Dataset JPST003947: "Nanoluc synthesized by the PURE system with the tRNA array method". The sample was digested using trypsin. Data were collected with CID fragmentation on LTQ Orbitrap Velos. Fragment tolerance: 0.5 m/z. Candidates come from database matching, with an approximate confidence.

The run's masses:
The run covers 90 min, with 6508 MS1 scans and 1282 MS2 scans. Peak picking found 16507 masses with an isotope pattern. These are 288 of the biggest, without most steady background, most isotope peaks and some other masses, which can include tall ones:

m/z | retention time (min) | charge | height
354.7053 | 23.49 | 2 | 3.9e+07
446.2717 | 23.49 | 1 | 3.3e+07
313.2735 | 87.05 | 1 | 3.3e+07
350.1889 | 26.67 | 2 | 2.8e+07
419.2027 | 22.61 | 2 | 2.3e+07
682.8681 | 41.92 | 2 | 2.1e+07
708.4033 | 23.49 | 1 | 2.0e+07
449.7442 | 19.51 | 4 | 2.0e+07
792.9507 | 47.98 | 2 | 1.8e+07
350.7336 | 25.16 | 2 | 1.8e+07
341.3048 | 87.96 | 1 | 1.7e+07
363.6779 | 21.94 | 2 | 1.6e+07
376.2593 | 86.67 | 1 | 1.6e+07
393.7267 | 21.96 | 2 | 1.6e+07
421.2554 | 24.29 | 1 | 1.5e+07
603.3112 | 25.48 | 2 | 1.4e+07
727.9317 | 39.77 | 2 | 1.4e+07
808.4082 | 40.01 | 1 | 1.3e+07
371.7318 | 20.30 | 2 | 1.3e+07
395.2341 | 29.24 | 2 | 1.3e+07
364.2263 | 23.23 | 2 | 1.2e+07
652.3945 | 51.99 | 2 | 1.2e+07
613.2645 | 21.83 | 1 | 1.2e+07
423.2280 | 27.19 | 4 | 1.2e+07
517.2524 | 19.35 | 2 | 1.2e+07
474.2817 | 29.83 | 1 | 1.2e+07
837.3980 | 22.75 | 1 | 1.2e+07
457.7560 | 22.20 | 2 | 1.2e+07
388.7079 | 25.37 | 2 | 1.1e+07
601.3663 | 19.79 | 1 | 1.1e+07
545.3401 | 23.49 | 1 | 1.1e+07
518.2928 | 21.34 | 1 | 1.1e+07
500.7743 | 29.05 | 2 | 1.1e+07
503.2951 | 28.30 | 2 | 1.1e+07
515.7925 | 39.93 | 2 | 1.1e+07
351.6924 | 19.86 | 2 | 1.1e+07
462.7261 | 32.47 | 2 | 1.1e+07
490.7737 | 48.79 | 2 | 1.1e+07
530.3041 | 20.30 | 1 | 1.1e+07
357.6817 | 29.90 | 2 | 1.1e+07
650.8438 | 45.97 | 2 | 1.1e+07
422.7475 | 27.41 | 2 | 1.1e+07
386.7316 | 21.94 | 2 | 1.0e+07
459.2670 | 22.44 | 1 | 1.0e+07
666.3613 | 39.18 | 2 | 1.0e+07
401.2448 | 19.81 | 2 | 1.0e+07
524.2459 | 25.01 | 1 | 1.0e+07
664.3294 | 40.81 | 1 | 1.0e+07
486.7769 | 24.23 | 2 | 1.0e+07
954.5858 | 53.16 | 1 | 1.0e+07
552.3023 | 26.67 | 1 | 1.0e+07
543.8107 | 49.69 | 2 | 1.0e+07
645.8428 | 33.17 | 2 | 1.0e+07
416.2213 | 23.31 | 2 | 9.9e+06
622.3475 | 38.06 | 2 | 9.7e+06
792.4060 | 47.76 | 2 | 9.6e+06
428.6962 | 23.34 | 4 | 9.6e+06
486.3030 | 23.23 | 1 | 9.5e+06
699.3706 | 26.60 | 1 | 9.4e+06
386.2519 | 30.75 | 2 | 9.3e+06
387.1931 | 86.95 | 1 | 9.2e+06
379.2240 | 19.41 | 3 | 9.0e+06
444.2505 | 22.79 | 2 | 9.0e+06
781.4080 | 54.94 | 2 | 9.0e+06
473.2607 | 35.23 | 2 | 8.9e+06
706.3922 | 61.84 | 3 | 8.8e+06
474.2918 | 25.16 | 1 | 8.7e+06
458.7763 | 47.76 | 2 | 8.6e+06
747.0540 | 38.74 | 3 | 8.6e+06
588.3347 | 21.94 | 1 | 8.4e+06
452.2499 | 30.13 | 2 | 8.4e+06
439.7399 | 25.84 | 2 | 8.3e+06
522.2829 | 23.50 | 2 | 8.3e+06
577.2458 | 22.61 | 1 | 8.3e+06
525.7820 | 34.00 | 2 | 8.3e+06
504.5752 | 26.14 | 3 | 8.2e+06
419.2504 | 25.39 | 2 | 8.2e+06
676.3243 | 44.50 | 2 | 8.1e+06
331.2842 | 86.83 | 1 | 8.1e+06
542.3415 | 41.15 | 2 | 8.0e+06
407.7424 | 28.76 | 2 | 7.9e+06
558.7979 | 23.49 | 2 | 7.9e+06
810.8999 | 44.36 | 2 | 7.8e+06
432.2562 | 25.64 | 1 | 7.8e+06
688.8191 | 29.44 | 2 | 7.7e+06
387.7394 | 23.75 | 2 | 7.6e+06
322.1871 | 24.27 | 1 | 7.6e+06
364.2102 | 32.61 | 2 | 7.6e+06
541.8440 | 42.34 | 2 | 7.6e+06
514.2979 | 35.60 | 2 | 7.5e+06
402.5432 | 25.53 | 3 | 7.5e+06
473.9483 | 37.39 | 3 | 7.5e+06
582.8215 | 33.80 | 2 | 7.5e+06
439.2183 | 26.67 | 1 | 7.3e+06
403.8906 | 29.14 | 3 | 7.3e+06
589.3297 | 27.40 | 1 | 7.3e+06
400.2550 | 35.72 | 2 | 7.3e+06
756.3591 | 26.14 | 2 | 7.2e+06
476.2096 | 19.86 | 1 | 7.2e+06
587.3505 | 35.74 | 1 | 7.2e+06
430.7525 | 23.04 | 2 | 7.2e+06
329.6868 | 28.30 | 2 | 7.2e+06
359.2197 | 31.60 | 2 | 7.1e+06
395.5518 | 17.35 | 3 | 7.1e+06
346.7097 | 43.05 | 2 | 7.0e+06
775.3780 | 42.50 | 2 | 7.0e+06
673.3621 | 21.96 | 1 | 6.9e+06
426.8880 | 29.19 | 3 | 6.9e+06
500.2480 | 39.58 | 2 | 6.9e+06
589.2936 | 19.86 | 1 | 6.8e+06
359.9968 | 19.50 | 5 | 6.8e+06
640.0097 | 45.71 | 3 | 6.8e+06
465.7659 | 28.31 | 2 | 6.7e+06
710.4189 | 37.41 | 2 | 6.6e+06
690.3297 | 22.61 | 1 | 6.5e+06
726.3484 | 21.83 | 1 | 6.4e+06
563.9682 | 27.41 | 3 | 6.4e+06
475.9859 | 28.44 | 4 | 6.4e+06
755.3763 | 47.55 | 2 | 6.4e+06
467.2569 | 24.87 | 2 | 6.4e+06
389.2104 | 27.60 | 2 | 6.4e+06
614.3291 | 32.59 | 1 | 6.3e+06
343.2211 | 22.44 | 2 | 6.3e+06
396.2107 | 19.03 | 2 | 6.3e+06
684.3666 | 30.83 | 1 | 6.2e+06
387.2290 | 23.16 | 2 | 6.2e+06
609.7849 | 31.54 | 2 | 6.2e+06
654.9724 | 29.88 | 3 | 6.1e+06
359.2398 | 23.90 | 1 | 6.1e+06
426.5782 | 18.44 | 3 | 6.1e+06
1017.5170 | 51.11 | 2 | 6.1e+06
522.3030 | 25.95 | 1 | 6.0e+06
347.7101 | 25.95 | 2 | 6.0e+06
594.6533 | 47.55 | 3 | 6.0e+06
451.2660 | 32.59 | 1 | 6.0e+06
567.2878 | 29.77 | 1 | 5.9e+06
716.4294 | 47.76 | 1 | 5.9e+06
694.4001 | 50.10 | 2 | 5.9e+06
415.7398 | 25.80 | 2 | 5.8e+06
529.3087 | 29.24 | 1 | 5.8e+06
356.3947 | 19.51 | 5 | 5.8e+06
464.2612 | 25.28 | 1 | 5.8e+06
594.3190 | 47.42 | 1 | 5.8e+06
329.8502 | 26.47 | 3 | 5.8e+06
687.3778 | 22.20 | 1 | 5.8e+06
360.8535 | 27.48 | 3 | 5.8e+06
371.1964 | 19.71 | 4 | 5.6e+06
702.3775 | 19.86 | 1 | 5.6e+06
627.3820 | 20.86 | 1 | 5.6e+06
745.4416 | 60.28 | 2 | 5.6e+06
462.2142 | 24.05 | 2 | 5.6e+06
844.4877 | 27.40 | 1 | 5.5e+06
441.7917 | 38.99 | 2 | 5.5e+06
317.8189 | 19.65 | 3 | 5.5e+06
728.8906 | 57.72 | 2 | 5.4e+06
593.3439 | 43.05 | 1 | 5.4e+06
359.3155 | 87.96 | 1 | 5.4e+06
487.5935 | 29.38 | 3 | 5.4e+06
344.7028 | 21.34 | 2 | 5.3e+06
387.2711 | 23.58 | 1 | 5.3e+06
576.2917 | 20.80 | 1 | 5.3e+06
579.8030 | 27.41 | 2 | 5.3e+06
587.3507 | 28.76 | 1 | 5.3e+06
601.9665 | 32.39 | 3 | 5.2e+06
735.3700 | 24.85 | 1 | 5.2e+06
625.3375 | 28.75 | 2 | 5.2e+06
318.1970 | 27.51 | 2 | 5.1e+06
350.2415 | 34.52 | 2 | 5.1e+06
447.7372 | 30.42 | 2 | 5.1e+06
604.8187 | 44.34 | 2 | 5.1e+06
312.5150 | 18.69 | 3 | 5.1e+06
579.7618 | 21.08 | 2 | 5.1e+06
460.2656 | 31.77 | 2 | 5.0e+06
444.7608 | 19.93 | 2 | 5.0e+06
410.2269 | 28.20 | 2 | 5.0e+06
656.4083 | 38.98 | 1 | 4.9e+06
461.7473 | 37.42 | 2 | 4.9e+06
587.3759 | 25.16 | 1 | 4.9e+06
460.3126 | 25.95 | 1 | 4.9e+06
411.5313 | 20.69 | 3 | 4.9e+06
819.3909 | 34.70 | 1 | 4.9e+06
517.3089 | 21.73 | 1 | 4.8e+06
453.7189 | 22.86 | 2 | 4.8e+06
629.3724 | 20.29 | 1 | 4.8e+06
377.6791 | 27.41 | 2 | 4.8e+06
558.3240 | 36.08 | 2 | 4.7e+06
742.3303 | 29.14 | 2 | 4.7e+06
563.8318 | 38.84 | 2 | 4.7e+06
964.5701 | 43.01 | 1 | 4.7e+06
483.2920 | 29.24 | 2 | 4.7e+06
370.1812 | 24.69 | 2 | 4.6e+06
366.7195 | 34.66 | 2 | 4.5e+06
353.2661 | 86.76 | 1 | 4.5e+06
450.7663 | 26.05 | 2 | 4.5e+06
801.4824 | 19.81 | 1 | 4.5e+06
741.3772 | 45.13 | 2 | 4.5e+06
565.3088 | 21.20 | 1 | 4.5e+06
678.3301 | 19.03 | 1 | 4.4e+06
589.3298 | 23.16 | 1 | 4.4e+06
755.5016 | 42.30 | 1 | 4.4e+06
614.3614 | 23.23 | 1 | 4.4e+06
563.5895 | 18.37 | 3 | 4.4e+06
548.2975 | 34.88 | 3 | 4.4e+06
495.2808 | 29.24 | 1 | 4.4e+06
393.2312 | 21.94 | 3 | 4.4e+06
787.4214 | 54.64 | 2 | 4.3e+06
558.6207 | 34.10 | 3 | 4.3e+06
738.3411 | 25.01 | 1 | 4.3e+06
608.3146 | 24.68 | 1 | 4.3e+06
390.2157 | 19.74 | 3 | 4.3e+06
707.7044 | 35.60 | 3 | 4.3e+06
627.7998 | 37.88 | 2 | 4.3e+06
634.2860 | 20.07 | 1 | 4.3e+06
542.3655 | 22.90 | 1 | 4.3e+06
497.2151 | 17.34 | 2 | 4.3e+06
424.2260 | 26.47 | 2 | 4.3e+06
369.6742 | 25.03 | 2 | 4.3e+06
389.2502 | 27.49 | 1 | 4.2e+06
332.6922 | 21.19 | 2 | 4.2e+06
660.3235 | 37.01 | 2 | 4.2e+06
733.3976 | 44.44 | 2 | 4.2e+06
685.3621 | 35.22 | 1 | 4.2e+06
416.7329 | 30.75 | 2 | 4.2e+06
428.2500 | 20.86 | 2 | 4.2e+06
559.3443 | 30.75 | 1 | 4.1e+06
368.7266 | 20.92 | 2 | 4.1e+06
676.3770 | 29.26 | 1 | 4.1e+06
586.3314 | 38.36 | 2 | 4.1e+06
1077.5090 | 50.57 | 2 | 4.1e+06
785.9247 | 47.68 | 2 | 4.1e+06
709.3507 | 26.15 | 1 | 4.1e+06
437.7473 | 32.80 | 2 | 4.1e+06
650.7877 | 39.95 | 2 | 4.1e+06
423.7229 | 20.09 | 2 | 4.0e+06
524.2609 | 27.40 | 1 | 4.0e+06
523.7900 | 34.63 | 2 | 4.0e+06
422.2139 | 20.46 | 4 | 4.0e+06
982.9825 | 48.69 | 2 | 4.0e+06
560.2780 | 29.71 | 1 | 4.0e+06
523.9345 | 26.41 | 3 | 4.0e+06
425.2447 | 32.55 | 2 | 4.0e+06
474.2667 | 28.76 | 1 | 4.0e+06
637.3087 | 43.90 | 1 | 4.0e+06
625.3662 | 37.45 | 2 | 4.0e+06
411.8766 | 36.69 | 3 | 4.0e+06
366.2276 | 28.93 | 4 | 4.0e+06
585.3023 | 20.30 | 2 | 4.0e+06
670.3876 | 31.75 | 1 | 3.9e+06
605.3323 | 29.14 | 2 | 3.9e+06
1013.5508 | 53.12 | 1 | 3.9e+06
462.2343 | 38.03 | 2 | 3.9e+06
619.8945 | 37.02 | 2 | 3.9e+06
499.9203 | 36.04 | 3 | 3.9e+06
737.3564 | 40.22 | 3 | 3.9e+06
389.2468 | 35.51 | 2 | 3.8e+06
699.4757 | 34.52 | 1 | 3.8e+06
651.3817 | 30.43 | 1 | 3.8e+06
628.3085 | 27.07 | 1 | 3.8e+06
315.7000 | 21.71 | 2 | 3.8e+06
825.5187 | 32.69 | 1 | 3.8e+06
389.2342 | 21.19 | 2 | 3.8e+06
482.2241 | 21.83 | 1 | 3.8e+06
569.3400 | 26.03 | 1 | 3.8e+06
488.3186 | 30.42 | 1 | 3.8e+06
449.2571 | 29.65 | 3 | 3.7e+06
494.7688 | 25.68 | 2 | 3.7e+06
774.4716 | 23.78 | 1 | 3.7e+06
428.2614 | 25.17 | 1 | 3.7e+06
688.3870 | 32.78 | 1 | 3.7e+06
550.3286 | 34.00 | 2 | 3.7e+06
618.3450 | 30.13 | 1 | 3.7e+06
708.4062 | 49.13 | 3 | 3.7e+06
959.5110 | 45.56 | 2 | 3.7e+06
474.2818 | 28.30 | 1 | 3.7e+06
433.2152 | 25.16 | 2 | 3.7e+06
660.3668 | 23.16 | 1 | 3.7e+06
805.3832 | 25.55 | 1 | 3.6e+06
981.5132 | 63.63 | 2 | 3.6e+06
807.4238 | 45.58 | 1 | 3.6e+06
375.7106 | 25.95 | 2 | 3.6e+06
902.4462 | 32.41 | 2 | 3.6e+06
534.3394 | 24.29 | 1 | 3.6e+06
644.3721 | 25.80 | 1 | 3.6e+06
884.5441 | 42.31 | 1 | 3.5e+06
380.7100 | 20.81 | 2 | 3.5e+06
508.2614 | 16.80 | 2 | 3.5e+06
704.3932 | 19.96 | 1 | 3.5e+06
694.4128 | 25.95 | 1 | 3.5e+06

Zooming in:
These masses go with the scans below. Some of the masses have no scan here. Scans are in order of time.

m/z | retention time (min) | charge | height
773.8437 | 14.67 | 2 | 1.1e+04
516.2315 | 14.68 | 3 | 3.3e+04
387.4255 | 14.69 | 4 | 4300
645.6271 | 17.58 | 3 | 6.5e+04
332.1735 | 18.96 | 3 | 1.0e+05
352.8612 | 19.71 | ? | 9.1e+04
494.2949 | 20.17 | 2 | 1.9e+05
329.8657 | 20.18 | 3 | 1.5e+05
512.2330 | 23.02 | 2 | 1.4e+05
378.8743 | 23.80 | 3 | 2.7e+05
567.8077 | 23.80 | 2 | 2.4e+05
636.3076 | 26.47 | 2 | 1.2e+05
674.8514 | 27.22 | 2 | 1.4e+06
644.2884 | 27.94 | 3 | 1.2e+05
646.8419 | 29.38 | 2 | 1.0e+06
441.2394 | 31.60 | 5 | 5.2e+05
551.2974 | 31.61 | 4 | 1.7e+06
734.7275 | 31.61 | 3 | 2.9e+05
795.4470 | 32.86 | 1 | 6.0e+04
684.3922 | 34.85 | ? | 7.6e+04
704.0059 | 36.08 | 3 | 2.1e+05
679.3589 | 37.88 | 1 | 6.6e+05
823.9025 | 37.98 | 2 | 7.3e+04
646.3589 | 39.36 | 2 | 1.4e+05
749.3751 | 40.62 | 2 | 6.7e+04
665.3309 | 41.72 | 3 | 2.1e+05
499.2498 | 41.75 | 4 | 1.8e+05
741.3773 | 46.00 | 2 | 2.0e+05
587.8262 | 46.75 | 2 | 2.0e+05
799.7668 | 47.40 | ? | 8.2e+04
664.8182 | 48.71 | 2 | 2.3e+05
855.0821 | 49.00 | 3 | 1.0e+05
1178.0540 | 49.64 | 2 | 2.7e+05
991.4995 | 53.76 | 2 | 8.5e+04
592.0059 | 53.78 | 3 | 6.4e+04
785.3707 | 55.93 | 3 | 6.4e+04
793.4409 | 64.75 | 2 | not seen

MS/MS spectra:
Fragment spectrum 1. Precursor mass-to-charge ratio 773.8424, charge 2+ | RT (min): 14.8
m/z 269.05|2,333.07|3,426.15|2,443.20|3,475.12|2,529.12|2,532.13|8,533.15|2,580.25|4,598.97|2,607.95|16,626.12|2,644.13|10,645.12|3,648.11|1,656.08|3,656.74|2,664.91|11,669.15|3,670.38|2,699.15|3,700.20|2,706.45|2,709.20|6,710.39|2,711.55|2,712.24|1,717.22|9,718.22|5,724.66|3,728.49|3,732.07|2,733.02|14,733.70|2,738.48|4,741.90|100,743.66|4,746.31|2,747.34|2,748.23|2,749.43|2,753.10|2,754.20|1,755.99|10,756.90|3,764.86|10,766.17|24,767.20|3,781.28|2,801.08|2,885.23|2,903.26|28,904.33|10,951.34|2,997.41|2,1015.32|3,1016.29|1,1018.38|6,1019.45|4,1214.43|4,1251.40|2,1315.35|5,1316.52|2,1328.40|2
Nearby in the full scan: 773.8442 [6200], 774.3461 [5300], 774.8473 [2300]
Likeliest peptide: AM(ox)NPVDHPHGGGEGR
Confidence: almost certain
Assigned peaks: 333.07 is b3+, 475.12 is y5+, 532.13 is y6+, 533.15 is y6+ isotope, 607.95 is y12++, 644.13 is b6+, 645.12 is b6+ isotope, 664.91 is y13++, 669.15 is y7+, 748.23 is y8-H2O+, 764.86 is prec-H2O++, 766.17 is y8+, 767.20 is y8+ isotope, 781.28 is b7+, 903.26 is y9+, 904.33 is y9+ isotope, 1015.32 is b9+, 1016.29 is b9+ isotope, 1018.38 is y10+, 1019.45 is y10+ isotope, 1214.43 is y12+, 1315.35 is b13+, 1316.52 is b13+ isotope

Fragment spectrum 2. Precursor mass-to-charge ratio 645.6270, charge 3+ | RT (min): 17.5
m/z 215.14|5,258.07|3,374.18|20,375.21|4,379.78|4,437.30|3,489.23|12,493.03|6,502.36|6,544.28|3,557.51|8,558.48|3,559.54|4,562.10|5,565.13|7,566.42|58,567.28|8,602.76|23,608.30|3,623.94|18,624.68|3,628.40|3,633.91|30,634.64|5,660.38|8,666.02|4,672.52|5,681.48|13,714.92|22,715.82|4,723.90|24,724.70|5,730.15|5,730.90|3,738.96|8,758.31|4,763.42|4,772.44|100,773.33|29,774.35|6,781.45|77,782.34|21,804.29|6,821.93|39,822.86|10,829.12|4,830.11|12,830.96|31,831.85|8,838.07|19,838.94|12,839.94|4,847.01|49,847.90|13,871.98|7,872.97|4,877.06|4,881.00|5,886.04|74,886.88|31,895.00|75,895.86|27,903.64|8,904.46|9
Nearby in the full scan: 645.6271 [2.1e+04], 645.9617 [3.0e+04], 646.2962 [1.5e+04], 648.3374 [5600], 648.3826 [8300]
Likeliest peptide: EISEDDDRRSQDDVQK
Confidence: almost certain
Assigned peaks: 215.14 is a2+, 374.18 is y3+, 375.21 is y3+ isotope, 489.23 is y4+, 566.42 is y9++, 602.76 is b10++ or y15+++, 623.94 is y10++, 681.48 is y11++, 714.92 is b12-H2O++, 723.90 is b12++, 738.96 is y12++, 772.44 is b13-H2O++, 781.45 is b13++, 804.29 is b7+, 821.93 is b14-H2O++, 830.96 is b14++, 838.07 is y14-H2O++, 847.01 is y14++, 886.04 is b15-H2O++, 895.00 is b15++, 903.64 is y15++

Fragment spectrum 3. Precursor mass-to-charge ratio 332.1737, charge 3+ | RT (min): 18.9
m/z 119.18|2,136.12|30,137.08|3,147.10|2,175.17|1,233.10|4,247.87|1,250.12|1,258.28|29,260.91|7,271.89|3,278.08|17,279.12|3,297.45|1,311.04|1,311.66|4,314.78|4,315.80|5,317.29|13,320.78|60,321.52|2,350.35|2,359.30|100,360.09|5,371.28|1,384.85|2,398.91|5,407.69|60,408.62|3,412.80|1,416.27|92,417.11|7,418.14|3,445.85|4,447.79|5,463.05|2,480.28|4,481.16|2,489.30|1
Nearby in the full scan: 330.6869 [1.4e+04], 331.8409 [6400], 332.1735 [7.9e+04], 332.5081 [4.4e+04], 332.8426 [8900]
Likeliest peptide: YNSDALRR
Confidence: almost certain
Assigned peaks: 136.12 is imm(Y), 258.28 is y4++, 278.08 is b2+, 315.80 is y5++, 359.30 is y6++, 416.27 is y7++, 480.28 is b4+, 481.16 is b4+ isotope

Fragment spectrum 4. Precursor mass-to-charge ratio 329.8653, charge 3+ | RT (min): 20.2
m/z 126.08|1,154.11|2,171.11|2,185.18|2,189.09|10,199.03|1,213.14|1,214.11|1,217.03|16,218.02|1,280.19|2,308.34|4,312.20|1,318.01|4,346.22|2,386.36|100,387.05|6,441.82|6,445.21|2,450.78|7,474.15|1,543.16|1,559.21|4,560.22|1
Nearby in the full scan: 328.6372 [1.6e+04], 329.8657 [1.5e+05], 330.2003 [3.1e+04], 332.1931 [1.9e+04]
Likeliest peptide: SELVNVAKK
Confidence: almost certain
Assigned peaks: 189.09 is a2+, 217.03 is b2+, 346.22 is y3+, 386.36 is y7++, 441.82 is y8-H2O++, 445.21 is y4+, 450.78 is y8++, 543.16 is b5+, 559.21 is y5+, 560.22 is y5+ isotope

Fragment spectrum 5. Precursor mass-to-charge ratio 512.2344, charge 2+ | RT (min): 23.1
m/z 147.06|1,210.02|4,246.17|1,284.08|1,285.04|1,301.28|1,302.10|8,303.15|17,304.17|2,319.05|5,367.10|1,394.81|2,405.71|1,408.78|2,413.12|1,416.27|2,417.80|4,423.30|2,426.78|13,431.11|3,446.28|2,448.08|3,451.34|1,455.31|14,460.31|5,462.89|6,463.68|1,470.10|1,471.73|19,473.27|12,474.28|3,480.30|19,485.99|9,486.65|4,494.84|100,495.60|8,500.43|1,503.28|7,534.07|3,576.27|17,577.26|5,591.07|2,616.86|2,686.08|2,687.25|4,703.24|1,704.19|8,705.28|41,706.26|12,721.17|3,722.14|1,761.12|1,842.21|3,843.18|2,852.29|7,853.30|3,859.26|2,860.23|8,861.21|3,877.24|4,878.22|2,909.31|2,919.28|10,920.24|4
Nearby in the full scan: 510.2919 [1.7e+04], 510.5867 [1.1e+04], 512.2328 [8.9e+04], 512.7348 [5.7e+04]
Likeliest peptide: NGM(ox)ECGIGVK
Confidence: almost certain
Assigned peaks: 246.17 is y2+, 302.10 is b3-NH3+, 303.15 is y3+, 319.05 is b3+, 416.27 is y4+, 426.78 is y8++, 431.11 is b4-NH3+, 448.08 is b4+, 455.31 is y9++, 473.27 is y5+, 474.28 is y5+ isotope, 503.28 is prec-H2O++, 534.07 is b5-NH3+, 576.27 is y6+, 577.26 is y6+ isotope, 687.25 is y7-H2O+, 704.19 is b7-NH3+, 705.28 is y7+, 706.26 is y7+ isotope, 721.17 is b7+, 722.14 is b7+ isotope, 852.29 is y8+, 853.30 is y8+ isotope, 860.23 is b9-NH3+, 861.21 is b9-NH3+ isotope, 877.24 is b9+, 878.22 is b9+ isotope

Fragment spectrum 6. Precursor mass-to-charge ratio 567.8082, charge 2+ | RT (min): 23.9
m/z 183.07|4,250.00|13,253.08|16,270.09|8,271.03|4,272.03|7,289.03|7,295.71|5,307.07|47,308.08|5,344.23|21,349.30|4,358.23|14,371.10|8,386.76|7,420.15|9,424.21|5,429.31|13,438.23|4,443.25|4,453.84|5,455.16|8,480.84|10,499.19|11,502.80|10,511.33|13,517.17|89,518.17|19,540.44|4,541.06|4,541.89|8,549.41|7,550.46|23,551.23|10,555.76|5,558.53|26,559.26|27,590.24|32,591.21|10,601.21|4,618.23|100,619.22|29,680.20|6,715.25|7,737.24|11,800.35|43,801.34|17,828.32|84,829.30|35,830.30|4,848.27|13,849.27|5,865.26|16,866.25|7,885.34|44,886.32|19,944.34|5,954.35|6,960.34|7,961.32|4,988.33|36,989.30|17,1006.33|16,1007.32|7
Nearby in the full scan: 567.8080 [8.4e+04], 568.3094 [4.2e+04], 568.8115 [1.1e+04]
Likeliest peptide: IRQGYPIGCK
Confidence: almost certain
Assigned peaks: 250.00 is y2+, 253.08 is b2-NH3+, 270.09 is b2+, 289.03 is y3-H2O+, 307.07 is y3+, 358.23 is b6++, 420.15 is y4+, 438.23 is b4-NH3+, 455.16 is b4+, 499.19 is y5-H2O+, 511.33 is y9++, 517.17 is y5+, 518.17 is y5+ isotope, 558.53 is prec-H2O++, 601.21 is b5-NH3+, 618.23 is b5+, 619.22 is b5+ isotope, 680.20 is y6+, 715.25 is b6+, 737.24 is y7+, 828.32 is b7+, 829.30 is b7+ isotope, 848.27 is y8-NH3+, 849.27 is y8-NH3+ isotope, 865.26 is y8+, 866.25 is y8+ isotope, 885.34 is b8+, 886.32 is b8+ isotope, 988.33 is b9+, 989.30 is b9+ isotope

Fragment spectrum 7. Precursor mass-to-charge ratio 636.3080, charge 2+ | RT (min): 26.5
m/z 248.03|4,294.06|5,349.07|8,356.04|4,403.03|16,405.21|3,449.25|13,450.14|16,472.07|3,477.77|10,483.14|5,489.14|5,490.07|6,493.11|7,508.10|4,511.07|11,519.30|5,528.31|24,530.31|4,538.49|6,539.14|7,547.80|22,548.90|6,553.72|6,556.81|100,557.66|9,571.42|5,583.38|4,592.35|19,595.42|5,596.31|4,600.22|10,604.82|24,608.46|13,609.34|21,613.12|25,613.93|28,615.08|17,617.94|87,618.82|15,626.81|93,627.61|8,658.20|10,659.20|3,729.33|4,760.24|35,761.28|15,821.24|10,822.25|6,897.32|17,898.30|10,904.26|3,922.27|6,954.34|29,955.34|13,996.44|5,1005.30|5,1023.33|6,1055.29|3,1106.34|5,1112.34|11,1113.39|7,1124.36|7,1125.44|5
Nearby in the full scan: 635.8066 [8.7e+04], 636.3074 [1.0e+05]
Likeliest peptide: none found

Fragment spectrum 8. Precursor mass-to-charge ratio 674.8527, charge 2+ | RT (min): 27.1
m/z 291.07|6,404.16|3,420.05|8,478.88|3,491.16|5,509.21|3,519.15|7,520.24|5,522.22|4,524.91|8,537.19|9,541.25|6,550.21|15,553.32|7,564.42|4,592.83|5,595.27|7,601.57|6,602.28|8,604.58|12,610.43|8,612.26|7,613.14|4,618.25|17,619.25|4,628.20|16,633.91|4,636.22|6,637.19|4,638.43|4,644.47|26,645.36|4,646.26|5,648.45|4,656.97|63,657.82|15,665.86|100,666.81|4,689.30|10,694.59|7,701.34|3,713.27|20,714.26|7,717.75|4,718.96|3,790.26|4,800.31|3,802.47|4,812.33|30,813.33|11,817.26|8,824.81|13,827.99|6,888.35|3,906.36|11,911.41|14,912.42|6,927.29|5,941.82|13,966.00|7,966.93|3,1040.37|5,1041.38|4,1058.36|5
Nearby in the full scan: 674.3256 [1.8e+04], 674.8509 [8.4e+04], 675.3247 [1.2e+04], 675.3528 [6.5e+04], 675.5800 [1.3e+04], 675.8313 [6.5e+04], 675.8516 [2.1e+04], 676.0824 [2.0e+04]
Likeliest peptide: ENGHVVTAHISGK
Confidence: almost certain
Assigned peaks: 291.07 is y3+, 404.16 is y4+, 420.05 is b4-H2O+, 509.21 is a5+, 519.15 is b5-H2O+, 537.19 is b5+, 541.25 is y5+, 595.27 is y6-NH3+, 610.43 is y12++, 612.26 is y6+, 613.14 is y6+ isotope, 618.25 is b6-H2O+, 636.22 is b6+, 665.86 is prec-H2O++, 713.27 is y7+, 714.26 is y7+ isotope, 790.26 is b8-H2O+, 812.33 is y8+, 813.33 is y8+ isotope, 911.41 is y9+, 912.42 is y9+ isotope, 927.29 is b9-H2O+, 1040.37 is b10-H2O+, 1058.36 is b10+

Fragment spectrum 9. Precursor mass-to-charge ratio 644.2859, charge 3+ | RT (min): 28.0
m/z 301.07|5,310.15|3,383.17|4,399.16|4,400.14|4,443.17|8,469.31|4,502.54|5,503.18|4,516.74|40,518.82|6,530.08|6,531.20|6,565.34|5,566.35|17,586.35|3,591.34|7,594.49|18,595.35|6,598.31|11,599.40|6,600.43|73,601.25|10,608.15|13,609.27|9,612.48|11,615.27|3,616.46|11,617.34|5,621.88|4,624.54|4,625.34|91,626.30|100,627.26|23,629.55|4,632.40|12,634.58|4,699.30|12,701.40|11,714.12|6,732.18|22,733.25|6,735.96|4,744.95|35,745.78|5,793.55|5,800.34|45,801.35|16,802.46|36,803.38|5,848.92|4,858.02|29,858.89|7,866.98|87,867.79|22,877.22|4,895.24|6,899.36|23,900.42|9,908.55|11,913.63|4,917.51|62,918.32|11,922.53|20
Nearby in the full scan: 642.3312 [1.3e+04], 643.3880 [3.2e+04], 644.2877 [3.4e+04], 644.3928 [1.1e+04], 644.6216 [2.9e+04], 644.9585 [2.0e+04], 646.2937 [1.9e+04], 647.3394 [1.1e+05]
Likeliest peptide: PTEDSSDYHVTTSQHAR
Confidence: almost certain
Assigned peaks: 310.15 is b3-H2O+, 383.17 is y3+, 443.17 is b4+, 516.74 is b9++, 518.82 is y9++, 530.08 is b5+, 566.35 is b10++, 598.31 is y5+, 599.40 is y5+ isotope, 600.43 is y10++, 699.30 is y6+, 701.40 is y12++, 732.18 is b7+, 733.25 is b7+ isotope, 744.95 is y13++, 800.34 is y7+, 801.35 is y7+ isotope, 802.46 is y14++, 858.02 is y15-H2O++, 866.98 is y15++, 877.22 is b8-H2O+, 895.24 is b8+, 899.36 is y8+, 900.42 is y8+ isotope, 908.55 is y16-H2O++, 917.51 is y16++

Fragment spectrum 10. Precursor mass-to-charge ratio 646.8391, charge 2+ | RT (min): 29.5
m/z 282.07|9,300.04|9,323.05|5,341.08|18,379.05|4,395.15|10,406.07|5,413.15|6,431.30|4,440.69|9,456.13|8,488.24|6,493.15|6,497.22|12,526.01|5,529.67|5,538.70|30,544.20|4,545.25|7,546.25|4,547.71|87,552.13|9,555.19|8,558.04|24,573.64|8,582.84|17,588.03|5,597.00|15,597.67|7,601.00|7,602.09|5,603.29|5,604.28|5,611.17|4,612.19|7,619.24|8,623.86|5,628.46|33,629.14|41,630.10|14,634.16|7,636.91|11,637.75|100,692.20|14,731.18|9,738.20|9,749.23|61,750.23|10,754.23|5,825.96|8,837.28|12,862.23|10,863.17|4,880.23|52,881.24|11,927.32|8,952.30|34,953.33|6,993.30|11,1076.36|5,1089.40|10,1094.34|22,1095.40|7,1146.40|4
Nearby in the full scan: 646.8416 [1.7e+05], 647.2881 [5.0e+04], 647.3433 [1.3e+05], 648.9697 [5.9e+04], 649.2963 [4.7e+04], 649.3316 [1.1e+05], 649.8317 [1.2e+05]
Likeliest peptide: VVTIMGHVDHGK
Confidence: almost certain
Assigned peaks: 282.07 is b3-H2O+, 300.04 is b3+, 323.05 is y3-H2O+, 341.08 is y3+, 395.15 is b4-H2O+, 413.15 is b4+, 440.69 is y8++, 456.13 is y4+, 497.22 is y9++, 538.70 is y10-H2O++, 544.20 is b5+, 547.71 is y10++, 555.19 is y5+, 573.64 is b11++, 637.75 is prec-H2O++, 692.20 is y6+, 731.18 is y7-H2O+, 738.20 is b7+, 749.23 is y7+, 750.23 is y7+ isotope, 837.28 is b8+, 862.23 is y8-H2O+, 880.23 is y8+, 881.24 is y8+ isotope, 952.30 is b9+, 953.33 is b9+ isotope, 993.30 is y9+, 1076.36 is y10-H2O+, 1089.40 is b10+, 1094.34 is y10+, 1095.40 is y10+ isotope, 1146.40 is b11+

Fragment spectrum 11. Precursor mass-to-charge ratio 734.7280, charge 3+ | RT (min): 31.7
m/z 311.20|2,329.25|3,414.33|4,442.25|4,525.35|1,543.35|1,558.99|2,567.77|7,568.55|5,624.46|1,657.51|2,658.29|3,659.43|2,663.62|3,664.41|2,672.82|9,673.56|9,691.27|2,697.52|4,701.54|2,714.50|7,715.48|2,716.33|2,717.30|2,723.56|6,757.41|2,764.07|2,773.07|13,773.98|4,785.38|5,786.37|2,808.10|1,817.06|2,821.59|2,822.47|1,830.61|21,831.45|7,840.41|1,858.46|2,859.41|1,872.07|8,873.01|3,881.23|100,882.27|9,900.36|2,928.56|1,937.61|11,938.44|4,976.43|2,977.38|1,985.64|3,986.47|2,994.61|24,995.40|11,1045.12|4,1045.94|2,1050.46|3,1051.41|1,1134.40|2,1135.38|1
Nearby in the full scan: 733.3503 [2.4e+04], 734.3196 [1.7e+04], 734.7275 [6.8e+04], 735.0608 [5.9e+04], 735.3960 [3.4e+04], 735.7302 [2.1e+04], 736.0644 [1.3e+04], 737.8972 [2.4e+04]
Likeliest peptide: ITNITDVTPIPHN(deam)GCRPPKK
Confidence: highly likely
Assigned peaks: 311.20 is b3-H2O+, 329.25 is b3+, 442.25 is b4+, 567.77 is y10++, 658.29 is b6+, 672.82 is y12++, 723.56 is y13++, 757.41 is b7+, 773.07 is y14++, 785.38 is y7+, 786.37 is y7+ isotope, 830.61 is y15++, 872.07 is y16-H2O++, 881.23 is y16++, 900.36 is y8+, 937.61 is y17++, 994.61 is y18++, 1045.12 is y19++, 1134.40 is y10+, 1135.38 is y10+ isotope

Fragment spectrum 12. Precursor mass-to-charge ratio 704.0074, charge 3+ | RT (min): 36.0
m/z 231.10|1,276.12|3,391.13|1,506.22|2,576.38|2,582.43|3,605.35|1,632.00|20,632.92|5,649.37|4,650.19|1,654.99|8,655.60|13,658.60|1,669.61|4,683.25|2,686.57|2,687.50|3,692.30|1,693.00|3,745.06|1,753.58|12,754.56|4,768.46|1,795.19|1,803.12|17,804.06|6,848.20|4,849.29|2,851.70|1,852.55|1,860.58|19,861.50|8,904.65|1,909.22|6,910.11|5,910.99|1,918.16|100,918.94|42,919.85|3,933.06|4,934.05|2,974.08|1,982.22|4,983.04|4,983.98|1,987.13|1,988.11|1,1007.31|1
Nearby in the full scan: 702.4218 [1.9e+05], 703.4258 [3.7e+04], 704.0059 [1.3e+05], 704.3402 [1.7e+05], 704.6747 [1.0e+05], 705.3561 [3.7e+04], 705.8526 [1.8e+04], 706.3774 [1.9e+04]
Likeliest peptide: FKDDVNEVRNGMECGIGVK
Confidence: almost certain
Assigned peaks: 276.12 is b2+, 582.43 is y11++, 632.00 is y12++, 655.60 is b18+++, 753.58 is y14++, 803.12 is y15++, 860.58 is y16++, 918.16 is y17++, 933.06 is b17++

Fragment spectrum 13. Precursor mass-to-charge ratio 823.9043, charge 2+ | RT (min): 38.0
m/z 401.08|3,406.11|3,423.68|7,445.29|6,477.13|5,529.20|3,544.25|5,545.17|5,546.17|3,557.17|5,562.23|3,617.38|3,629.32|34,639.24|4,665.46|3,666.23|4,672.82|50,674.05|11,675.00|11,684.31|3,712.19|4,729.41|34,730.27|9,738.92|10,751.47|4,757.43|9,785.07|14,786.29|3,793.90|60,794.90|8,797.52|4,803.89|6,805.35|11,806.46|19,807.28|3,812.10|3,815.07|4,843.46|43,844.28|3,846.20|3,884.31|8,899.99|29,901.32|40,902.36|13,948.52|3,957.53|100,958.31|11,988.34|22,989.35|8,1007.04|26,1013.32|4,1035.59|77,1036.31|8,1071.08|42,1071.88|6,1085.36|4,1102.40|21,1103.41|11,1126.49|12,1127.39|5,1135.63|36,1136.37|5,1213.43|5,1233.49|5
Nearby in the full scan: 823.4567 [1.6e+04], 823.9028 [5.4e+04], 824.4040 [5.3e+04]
Likeliest peptide: GLENMNSPEMVAAKR
Confidence: almost certain
Assigned peaks: 445.29 is y4+, 544.25 is y5+, 545.17 is b5+, 675.00 is y6+, 738.92 is y13++, 843.46 is b8+, 844.28 is b8+ isotope, 884.31 is y8-NH3+, 901.32 is y8+, 902.36 is y8+ isotope, 988.34 is y9+, 989.35 is y9+ isotope, 1102.40 is y10+, 1233.49 is y11+

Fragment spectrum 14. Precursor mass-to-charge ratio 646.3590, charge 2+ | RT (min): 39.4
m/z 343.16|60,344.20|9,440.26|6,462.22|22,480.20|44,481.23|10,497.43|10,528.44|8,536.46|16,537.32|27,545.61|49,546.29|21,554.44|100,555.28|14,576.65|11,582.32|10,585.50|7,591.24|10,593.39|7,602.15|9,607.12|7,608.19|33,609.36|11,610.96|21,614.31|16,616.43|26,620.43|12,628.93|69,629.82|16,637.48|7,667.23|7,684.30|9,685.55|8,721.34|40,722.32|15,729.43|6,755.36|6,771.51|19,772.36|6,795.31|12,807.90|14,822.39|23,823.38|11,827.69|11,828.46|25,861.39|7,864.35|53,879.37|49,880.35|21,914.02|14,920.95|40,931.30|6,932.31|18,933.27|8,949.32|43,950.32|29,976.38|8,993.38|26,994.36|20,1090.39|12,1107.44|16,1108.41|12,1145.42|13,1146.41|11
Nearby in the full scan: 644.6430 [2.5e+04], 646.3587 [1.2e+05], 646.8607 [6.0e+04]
Likeliest peptide: ALNNGTLQHPVK
Confidence: almost certain
Assigned peaks: 343.16 is y3+, 440.26 is y8++, 462.22 is y4-H2O+, 480.20 is y4+, 481.23 is y4+ isotope, 497.43 is y9++, 554.44 is y10++, 591.24 is y5-NH3+, 608.19 is y5+, 609.36 is y5+ isotope, 610.96 is y11++, 637.48 is prec-H2O++, 667.23 is b7-NH3+, 684.30 is b7+, 721.34 is y6+, 722.32 is y6+ isotope, 795.31 is b8-NH3+, 822.39 is y7+, 823.38 is y7+ isotope, 861.39 is y8-H2O+, 879.37 is y8+, 880.35 is y8+ isotope, 931.30 is b9-H2O+, 932.31 is b9-NH3+, 933.27 is b9-NH3+ isotope, 949.32 is b9+, 950.32 is b9+ isotope, 976.38 is y9-NH3+, 993.38 is y9+, 994.36 is y9+ isotope, 1107.44 is y10+, 1108.41 is y10+ isotope, 1145.42 is b11+, 1146.41 is b11+ isotope

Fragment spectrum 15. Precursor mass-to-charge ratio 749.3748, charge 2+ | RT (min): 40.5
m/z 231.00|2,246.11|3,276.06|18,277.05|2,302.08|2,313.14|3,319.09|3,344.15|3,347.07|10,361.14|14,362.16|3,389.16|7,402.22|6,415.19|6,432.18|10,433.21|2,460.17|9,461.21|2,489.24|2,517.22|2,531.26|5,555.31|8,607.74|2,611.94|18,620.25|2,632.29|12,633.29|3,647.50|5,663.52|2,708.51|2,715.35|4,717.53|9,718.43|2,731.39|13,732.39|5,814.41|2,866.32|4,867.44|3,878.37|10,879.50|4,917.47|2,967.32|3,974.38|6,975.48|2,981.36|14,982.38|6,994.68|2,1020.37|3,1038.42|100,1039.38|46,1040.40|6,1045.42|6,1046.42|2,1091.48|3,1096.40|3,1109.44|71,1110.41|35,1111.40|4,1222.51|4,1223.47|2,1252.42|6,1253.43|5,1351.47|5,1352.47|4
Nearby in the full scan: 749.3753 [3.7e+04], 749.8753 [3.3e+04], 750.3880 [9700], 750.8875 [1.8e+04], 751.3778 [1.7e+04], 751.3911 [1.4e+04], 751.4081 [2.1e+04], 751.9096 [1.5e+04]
Likeliest peptide: FGAIAGCM(ox)VTEGVVK
Confidence: almost certain
Assigned peaks: 246.11 is y2+, 276.06 is b3+, 361.14 is a4+, 389.16 is b4+, 402.22 is y4+, 432.18 is a5+, 460.17 is b5+, 461.21 is b5+ isotope, 489.24 is a6+, 517.22 is b6+, 531.26 is y5+, 555.31 is y11++, 611.94 is y12++, 620.25 is b7+, 632.29 is y6+, 633.29 is y6+ isotope, 731.39 is y7+, 732.39 is y7+ isotope, 866.32 is b9+, 878.37 is y8+, 879.50 is y8+ isotope, 967.32 is b10+, 981.36 is y9+, 982.38 is y9+ isotope, 1020.37 is y10-H2O+, 1038.42 is y10+, 1039.38 is y10+ isotope, 1091.48 is y11-H2O+, 1096.40 is b11+, 1109.44 is y11+, 1110.41 is y11+ isotope, 1222.51 is y12+, 1223.47 is y12+ isotope, 1252.42 is b13+, 1253.43 is b13+ isotope, 1351.47 is b14+, 1352.47 is b14+ isotope

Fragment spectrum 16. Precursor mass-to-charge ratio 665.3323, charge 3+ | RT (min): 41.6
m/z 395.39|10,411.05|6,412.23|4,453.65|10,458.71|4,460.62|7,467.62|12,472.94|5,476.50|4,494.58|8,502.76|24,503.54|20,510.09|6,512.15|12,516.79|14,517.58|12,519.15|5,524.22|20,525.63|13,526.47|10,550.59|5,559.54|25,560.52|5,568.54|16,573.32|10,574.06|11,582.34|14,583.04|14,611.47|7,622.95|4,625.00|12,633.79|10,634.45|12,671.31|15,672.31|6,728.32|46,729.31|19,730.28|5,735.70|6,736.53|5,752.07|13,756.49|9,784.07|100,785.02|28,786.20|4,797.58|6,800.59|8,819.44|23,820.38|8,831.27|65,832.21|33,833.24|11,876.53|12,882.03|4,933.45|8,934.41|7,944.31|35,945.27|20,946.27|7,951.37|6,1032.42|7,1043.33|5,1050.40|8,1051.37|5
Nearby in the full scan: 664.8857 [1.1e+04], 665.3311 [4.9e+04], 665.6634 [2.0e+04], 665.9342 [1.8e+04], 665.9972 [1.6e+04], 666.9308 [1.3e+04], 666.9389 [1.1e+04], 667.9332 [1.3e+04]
Likeliest peptide: EGTLHKGDIVLCGFEYGR
Confidence: almost certain
Assigned peaks: 516.79 is b10-H2O++, 524.22 is y4+, 573.32 is b11-H2O++, 582.34 is b11++, 625.00 is b12-H2O++, 633.79 is b12++, 671.31 is y5+, 672.31 is y5+ isotope, 728.32 is y6+, 729.31 is y6+ isotope, 797.58 is y14++, 800.59 is b15++, 831.27 is y7+, 832.21 is y7+ isotope, 882.03 is b16++, 944.31 is y8+, 945.27 is y8+ isotope, 951.37 is b9+

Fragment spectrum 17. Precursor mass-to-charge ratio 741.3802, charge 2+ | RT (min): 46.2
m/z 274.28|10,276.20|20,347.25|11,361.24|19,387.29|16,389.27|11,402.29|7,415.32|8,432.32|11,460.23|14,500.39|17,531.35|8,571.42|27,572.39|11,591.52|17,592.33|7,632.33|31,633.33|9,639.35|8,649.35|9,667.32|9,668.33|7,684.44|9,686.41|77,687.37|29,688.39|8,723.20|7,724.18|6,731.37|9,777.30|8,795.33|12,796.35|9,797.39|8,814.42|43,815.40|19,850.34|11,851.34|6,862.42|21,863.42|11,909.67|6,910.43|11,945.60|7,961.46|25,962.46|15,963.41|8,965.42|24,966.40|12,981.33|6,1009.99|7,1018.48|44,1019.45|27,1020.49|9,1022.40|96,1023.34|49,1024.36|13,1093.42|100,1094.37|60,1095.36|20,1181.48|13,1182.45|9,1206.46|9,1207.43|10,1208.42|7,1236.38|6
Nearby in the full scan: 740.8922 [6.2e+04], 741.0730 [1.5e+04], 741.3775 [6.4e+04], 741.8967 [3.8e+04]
Relative to scan 15, this peptide measures about 15.99 Da lighter. Recurring here: scan 15's b3+, b4+, b5+, y4+, y5+, y6+ and y7+. Shifted by that mass: that scan's b9+ to 850.34, b13+ to 1236.38, y8+ to 862.42, y9+ to 965.42, y10+ to 1022.40.
Likeliest peptide: FGAIAGCMVTEGVVK
Confidence: almost certain
Assigned peaks: 276.20 is b3+, 361.24 is a4+, 389.27 is b4+, 402.29 is y4+, 460.23 is b5+, 531.35 is y5+, 632.33 is y6+, 633.33 is y6+ isotope, 639.35 is y13++, 723.20 is a8+, 731.37 is y7+, 850.34 is b9+, 851.34 is b9+ isotope, 862.42 is y8+, 863.42 is y8+ isotope, 965.42 is y9+, 966.40 is y9+ isotope, 1022.40 is y10+, 1023.34 is y10+ isotope, 1093.42 is y11+, 1094.37 is y11+ isotope, 1206.46 is y12+, 1236.38 is b13+

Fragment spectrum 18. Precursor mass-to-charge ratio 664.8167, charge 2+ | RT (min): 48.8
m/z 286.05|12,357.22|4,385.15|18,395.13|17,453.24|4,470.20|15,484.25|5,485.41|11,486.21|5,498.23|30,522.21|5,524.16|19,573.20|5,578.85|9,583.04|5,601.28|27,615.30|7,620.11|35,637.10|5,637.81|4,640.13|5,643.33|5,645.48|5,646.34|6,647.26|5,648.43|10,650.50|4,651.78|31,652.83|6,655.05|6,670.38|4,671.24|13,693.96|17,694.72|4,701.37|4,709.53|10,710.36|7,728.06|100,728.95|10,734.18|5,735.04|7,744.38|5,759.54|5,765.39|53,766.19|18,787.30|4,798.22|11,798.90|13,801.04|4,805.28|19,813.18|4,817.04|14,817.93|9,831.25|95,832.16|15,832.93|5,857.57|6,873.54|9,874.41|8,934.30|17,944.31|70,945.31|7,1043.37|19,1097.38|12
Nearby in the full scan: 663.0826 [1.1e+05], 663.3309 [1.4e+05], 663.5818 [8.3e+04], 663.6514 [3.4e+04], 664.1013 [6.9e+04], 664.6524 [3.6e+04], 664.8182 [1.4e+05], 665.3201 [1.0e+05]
Against scan 16, this peptide measures about 665.36 Da lighter. Recurring here: scan 16's y4+, y5+, y6+, y7+ and y8+. Moved by the same mass: scan 16's b9+ to 286.05 (b3+ here).
Likeliest peptide: GDIVLCGFEYGR
Confidence: almost certain
Assigned peaks: 286.05 is b3+, 357.22 is a4+, 385.15 is b4+, 395.13 is y3+, 470.20 is a5+, 498.23 is b5+, 522.21 is y9++, 524.16 is y4+, 573.20 is a6+, 578.85 is y10++, 601.28 is b6+, 640.13 is b7-H2O+, 671.24 is y5+, 728.06 is y6+, 728.95 is y6+ isotope, 787.30 is b8-H2O+, 805.28 is b8+, 813.18 is y7-H2O+, 831.25 is y7+, 832.16 is y7+ isotope, 934.30 is b9+, 944.31 is y8+, 945.31 is y8+ isotope, 1043.37 is y9+, 1097.38 is b10+

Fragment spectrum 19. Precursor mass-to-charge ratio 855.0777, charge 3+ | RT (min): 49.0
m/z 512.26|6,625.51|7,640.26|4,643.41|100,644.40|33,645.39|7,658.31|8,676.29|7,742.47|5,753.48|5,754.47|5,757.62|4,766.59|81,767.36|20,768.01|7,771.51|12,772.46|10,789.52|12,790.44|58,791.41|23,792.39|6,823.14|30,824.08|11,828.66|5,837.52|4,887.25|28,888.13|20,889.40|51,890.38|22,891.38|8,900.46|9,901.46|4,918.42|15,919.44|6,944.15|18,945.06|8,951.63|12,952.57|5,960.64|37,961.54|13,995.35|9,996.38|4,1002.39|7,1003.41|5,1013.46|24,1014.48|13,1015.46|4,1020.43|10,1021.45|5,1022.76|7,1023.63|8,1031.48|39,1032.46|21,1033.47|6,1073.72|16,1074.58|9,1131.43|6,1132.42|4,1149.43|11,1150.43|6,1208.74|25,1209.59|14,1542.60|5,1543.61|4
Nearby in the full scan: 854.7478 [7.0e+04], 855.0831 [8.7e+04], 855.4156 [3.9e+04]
Likeliest peptide: TTDVTGTIELPEGVEMVM(ox)PGDNIK picked at isotope +1
Confidence: about even
Assigned peaks: 643.41 is y6+, 644.40 is y6+ isotope, 658.31 is b7-H2O+ or b13++, 676.29 is b7+, 766.59 is y14++, 789.52 is b8+, 790.44 is y7+, 791.41 is y7+ isotope, 823.14 is y15++, 837.52 is b16++, 887.25 is b17++ or y16++, 889.40 is y8+, 890.38 is y8+ isotope, 900.46 is b9-H2O+, 901.46 is b9-H2O+ isotope, 918.42 is b9+, 919.44 is b9+ isotope, 944.15 is y17++, 951.63 is b18-H2O++, 960.64 is b18++, 1013.46 is b10-H2O+, 1014.48 is b10-H2O+ isotope, 1020.43 is y9+, 1021.45 is y9+ isotope, 1031.48 is b10+, 1032.46 is b10+ isotope, 1073.72 is y20++, 1149.43 is y10+, 1150.43 is y10+ isotope, 1208.74 is b23++, 1542.60 is b15+, 1543.61 is b15+ isotope

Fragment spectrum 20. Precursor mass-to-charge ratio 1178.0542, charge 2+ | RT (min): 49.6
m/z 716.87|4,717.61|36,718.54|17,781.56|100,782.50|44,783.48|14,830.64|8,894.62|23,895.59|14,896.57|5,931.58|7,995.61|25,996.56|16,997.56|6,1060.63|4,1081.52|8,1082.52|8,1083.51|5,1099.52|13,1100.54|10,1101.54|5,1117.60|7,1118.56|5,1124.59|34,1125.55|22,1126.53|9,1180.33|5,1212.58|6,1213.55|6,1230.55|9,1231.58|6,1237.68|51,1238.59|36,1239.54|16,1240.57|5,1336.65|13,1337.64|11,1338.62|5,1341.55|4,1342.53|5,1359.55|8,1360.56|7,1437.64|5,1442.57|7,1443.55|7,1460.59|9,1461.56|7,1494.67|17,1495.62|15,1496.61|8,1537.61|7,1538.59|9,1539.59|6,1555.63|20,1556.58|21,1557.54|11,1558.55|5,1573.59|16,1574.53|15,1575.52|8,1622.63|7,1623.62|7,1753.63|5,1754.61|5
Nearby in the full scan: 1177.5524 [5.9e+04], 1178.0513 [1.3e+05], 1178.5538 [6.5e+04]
Likeliest peptide: EDNIEMQGTVLETLPNTM(ox)FR picked at isotope +1
Confidence: almost certain
Assigned peaks: 781.56 is y6+, 782.50 is y6+ isotope, 894.62 is y7+, 895.59 is y7+ isotope, 995.61 is y8+, 996.56 is y8+ isotope, 1099.52 is b10-H2O+, 1117.60 is b10+, 1118.56 is b10+ isotope, 1124.59 is y9+, 1125.55 is y9+ isotope, 1212.58 is b11-H2O+, 1230.55 is b11+, 1231.58 is b11+ isotope, 1237.68 is y10+, 1238.59 is y10+ isotope, 1336.65 is y11+, 1337.64 is y11+ isotope, 1341.55 is b12-H2O+, 1342.53 is b12-NH3+, 1359.55 is b12+, 1360.56 is b12+ isotope, 1437.64 is y12+, 1442.57 is b13-H2O+, 1443.55 is b13-NH3+, 1460.59 is b13+, 1461.56 is b13+ isotope, 1494.67 is y13+, 1495.62 is y13+ isotope, 1555.63 is b14-H2O+, 1573.59 is b14+, 1574.53 is b14+ isotope

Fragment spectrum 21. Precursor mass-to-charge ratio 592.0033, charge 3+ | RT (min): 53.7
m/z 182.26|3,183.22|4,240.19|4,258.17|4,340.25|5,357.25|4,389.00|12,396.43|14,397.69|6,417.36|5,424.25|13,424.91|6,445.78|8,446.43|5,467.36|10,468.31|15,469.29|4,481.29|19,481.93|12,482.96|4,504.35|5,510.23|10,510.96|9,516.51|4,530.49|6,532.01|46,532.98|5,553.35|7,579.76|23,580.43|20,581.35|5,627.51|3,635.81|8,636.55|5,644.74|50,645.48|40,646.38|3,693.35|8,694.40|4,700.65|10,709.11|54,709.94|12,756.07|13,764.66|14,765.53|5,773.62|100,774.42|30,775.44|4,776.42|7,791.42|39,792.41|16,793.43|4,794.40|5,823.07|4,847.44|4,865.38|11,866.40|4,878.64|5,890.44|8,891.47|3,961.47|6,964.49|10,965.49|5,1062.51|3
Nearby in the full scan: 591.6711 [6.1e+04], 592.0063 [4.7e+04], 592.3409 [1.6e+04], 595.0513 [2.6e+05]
Likeliest peptide: QVEQILTAVFNINKR picked at isotope +1
Confidence: almost certain
Assigned peaks: 357.25 is b3+, 396.43 is y6++, 417.36 is y3+, 445.78 is y7++, 468.31 is b4-NH3+, 469.29 is b4-NH3+ isotope, 481.29 is y8++, 530.49 is y4+, 532.01 is y9++, 644.74 is y11++, 693.35 is b6-H2O+, 709.11 is y12++, 764.66 is y13-H2O++, 773.62 is y13++, 791.42 is y6+, 792.41 is y6+ isotope, 794.40 is b7-H2O+, 823.07 is y14++, 865.38 is b8-H2O+, 866.40 is b8-H2O+ isotope, 890.44 is y7+, 891.47 is y7+ isotope, 961.47 is y8+, 964.49 is b9-H2O+, 965.49 is b9-H2O+ isotope, 1062.51 is y9+

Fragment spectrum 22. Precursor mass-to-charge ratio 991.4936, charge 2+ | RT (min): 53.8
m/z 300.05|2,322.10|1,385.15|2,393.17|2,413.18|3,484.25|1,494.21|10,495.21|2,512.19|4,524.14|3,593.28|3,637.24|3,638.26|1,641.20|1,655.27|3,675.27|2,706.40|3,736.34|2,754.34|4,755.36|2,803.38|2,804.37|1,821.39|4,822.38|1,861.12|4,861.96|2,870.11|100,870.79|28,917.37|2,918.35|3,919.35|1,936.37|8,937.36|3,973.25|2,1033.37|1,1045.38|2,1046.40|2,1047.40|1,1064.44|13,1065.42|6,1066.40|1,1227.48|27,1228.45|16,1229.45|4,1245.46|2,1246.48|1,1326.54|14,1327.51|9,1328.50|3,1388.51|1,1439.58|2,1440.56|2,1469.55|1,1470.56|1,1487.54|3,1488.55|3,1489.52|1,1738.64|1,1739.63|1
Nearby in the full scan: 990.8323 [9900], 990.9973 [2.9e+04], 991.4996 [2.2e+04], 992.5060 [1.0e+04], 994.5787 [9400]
Likeliest peptide: EIPSDIVYQDDLVTAFR picked at isotope +1
Confidence: highly likely
Assigned peaks: 393.17 is y3+, 494.21 is y4+, 495.21 is y4+ isotope, 524.14 is b5-H2O+, 593.28 is y5+, 637.24 is b6-H2O+, 638.26 is b6-H2O+ isotope, 655.27 is b6+, 706.40 is y6+, 736.34 is b7-H2O+, 754.34 is b7+, 755.36 is b7+ isotope, 821.39 is y7+, 822.38 is y7+ isotope, 870.11 is y15++, 917.37 is b8+, 918.35 is y8-H2O+, 936.37 is y8+, 937.36 is y8+ isotope, 1046.40 is y9-H2O+, 1064.44 is y9+, 1065.42 is y9+ isotope, 1227.48 is y10+, 1228.45 is y10+ isotope, 1326.54 is y11+, 1327.51 is y11+ isotope, 1439.58 is y12+, 1440.56 is y12+ isotope, 1487.54 is b13+, 1488.55 is b13+ isotope

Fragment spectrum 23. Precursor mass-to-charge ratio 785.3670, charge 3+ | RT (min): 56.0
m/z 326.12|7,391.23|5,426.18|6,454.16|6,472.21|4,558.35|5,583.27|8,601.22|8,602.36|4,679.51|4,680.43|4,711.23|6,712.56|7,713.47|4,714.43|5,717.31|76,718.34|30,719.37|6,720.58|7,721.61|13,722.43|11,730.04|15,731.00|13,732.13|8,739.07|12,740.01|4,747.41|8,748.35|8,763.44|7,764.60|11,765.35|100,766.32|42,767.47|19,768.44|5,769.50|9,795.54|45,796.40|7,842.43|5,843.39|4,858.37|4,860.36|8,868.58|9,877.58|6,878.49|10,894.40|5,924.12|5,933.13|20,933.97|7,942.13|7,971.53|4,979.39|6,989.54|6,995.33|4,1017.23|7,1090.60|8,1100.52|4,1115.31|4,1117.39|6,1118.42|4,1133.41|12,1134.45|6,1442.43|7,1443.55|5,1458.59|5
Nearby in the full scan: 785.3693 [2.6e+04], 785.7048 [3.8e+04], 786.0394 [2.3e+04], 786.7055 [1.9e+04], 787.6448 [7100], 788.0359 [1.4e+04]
Likeliest peptide: EDNIEM(ox)QGTVLETLPNTMFR
Confidence: more likely than not
Other possibilities: EDNIEMQGTVLETLPNTM(ox)FR, less likely
The doubt is over which residue is modified.
Assigned peaks (top candidate): 454.16 is b4-H2O+, 472.21 is b4+, 558.35 is b10-H2O++, 583.27 is b5-H2O+, 601.22 is b5+, 730.04 is b13-H2O++, 739.07 is b13++, 747.41 is y6-H2O+, 748.35 is b6+ or y6-NH3+, 765.35 is y6+, 766.32 is y6+ isotope, 795.54 is b14++, 858.37 is b7-H2O+, 860.36 is y7-H2O+, 868.58 is y15-H2O++, 877.58 is y15++, 878.49 is y7+, 933.13 is y16-H2O++ or b8+, 942.13 is y16++, 979.39 is y8+, 1133.41 is b10+, 1134.45 is b10+ isotope, 1458.59 is b13-H2O+

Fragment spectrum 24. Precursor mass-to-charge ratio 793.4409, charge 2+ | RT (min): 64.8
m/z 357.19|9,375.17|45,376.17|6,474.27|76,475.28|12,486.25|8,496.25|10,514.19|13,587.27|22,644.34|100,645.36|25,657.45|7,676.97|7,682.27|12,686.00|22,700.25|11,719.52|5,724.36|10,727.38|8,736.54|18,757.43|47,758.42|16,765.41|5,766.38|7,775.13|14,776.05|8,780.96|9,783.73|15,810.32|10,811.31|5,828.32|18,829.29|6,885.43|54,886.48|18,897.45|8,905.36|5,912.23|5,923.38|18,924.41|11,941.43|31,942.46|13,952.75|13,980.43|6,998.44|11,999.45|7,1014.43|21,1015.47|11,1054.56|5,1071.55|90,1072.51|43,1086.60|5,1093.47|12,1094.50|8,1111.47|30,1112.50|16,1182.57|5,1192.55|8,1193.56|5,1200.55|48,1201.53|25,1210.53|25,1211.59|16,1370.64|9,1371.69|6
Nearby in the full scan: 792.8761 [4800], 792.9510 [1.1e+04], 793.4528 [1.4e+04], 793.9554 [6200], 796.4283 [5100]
Likeliest peptide: LTGLEGEQLGIVSLR picked at isotope +1
Confidence: highly likely
Assigned peaks: 357.19 is a4+, 375.17 is y3+, 376.17 is y3+ isotope, 474.27 is y4+, 475.28 is y4+ isotope, 486.25 is a5+, 496.25 is b5-H2O+, 514.19 is b5+, 587.27 is y5+, 644.34 is y6+, 645.36 is y6+ isotope, 657.45 is y12++, 676.97 is y13-H2O++, 682.27 is b7-H2O+, 686.00 is y13++, 700.25 is b7+, 736.54 is y14++, 757.43 is y7+, 758.42 is y7+ isotope, 783.73 is prec-H2O++, 810.32 is b8-H2O+, 828.32 is b8+, 829.29 is b8+ isotope, 885.43 is y8+, 886.48 is y8+ isotope, 923.38 is b9-H2O+, 941.43 is b9+, 942.46 is b9+ isotope, 980.43 is b10-H2O+, 998.44 is b10+, 999.45 is b10+ isotope, 1014.43 is y9+, 1015.47 is y9+ isotope, 1054.56 is y10-NH3+, 1071.55 is y10+, 1072.51 is y10+ isotope, 1093.47 is b11-H2O+, 1111.47 is b11+, 1112.50 is b11+ isotope, 1192.55 is b12-H2O+, 1200.55 is y11+, 1201.53 is y11+ isotope, 1210.53 is b12+, 1211.59 is b12+ isotope, 1370.64 is y13+, 1371.69 is y13+ isotope

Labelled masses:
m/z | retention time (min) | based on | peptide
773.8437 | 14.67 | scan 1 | AM(ox)NPVDHPHGGGEGR
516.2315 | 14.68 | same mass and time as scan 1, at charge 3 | AM(ox)NPVDHPHGGGEGR
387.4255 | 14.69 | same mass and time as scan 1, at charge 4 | AM(ox)NPVDHPHGGGEGR
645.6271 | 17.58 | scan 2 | EISEDDDRRSQDDVQK
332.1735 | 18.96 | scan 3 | YNSDALRR
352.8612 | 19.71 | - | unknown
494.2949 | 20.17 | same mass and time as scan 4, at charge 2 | SELVNVAKK
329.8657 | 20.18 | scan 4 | SELVNVAKK
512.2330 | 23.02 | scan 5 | NGM(ox)ECGIGVK
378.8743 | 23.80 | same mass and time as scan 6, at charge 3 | IRQGYPIGCK
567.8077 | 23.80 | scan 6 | IRQGYPIGCK
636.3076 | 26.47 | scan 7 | unknown
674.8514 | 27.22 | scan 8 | ENGHVVTAHISGK
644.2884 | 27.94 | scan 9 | PTEDSSDYHVTTSQHAR
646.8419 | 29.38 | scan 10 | VVTIMGHVDHGK
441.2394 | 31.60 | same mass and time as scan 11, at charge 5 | ITNITDVTPIPHN(deam)GCRPPKK
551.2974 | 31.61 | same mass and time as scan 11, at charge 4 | ITNITDVTPIPHN(deam)GCRPPKK
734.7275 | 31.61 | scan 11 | ITNITDVTPIPHN(deam)GCRPPKK
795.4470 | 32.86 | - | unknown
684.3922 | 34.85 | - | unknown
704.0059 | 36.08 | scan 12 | FKDDVNEVRNGMECGIGVK
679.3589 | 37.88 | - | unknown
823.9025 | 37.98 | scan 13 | GLENMNSPEMVAAKR
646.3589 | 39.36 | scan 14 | ALNNGTLQHPVK
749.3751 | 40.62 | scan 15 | FGAIAGCM(ox)VTEGVVK
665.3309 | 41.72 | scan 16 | EGTLHKGDIVLCGFEYGR
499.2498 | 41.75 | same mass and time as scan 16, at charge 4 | EGTLHKGDIVLCGFEYGR
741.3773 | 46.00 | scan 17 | FGAIAGCMVTEGVVK
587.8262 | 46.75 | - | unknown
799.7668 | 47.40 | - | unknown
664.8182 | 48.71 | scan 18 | GDIVLCGFEYGR
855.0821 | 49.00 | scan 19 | TTDVTGTIELPEGVEMVM(ox)PGDNIK picked at isotope +1 (uncertain)
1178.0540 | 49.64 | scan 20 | EDNIEMQGTVLETLPNTM(ox)FR picked at isotope +1
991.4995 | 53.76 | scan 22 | EIPSDIVYQDDLVTAFR picked at isotope +1
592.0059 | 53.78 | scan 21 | QVEQILTAVFNINKR picked at isotope +1
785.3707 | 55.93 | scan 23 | EDNIEM(ox)QGTVLETLPNTMFR (site uncertain)
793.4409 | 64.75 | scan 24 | LTGLEGEQLGIVSLR picked at isotope +1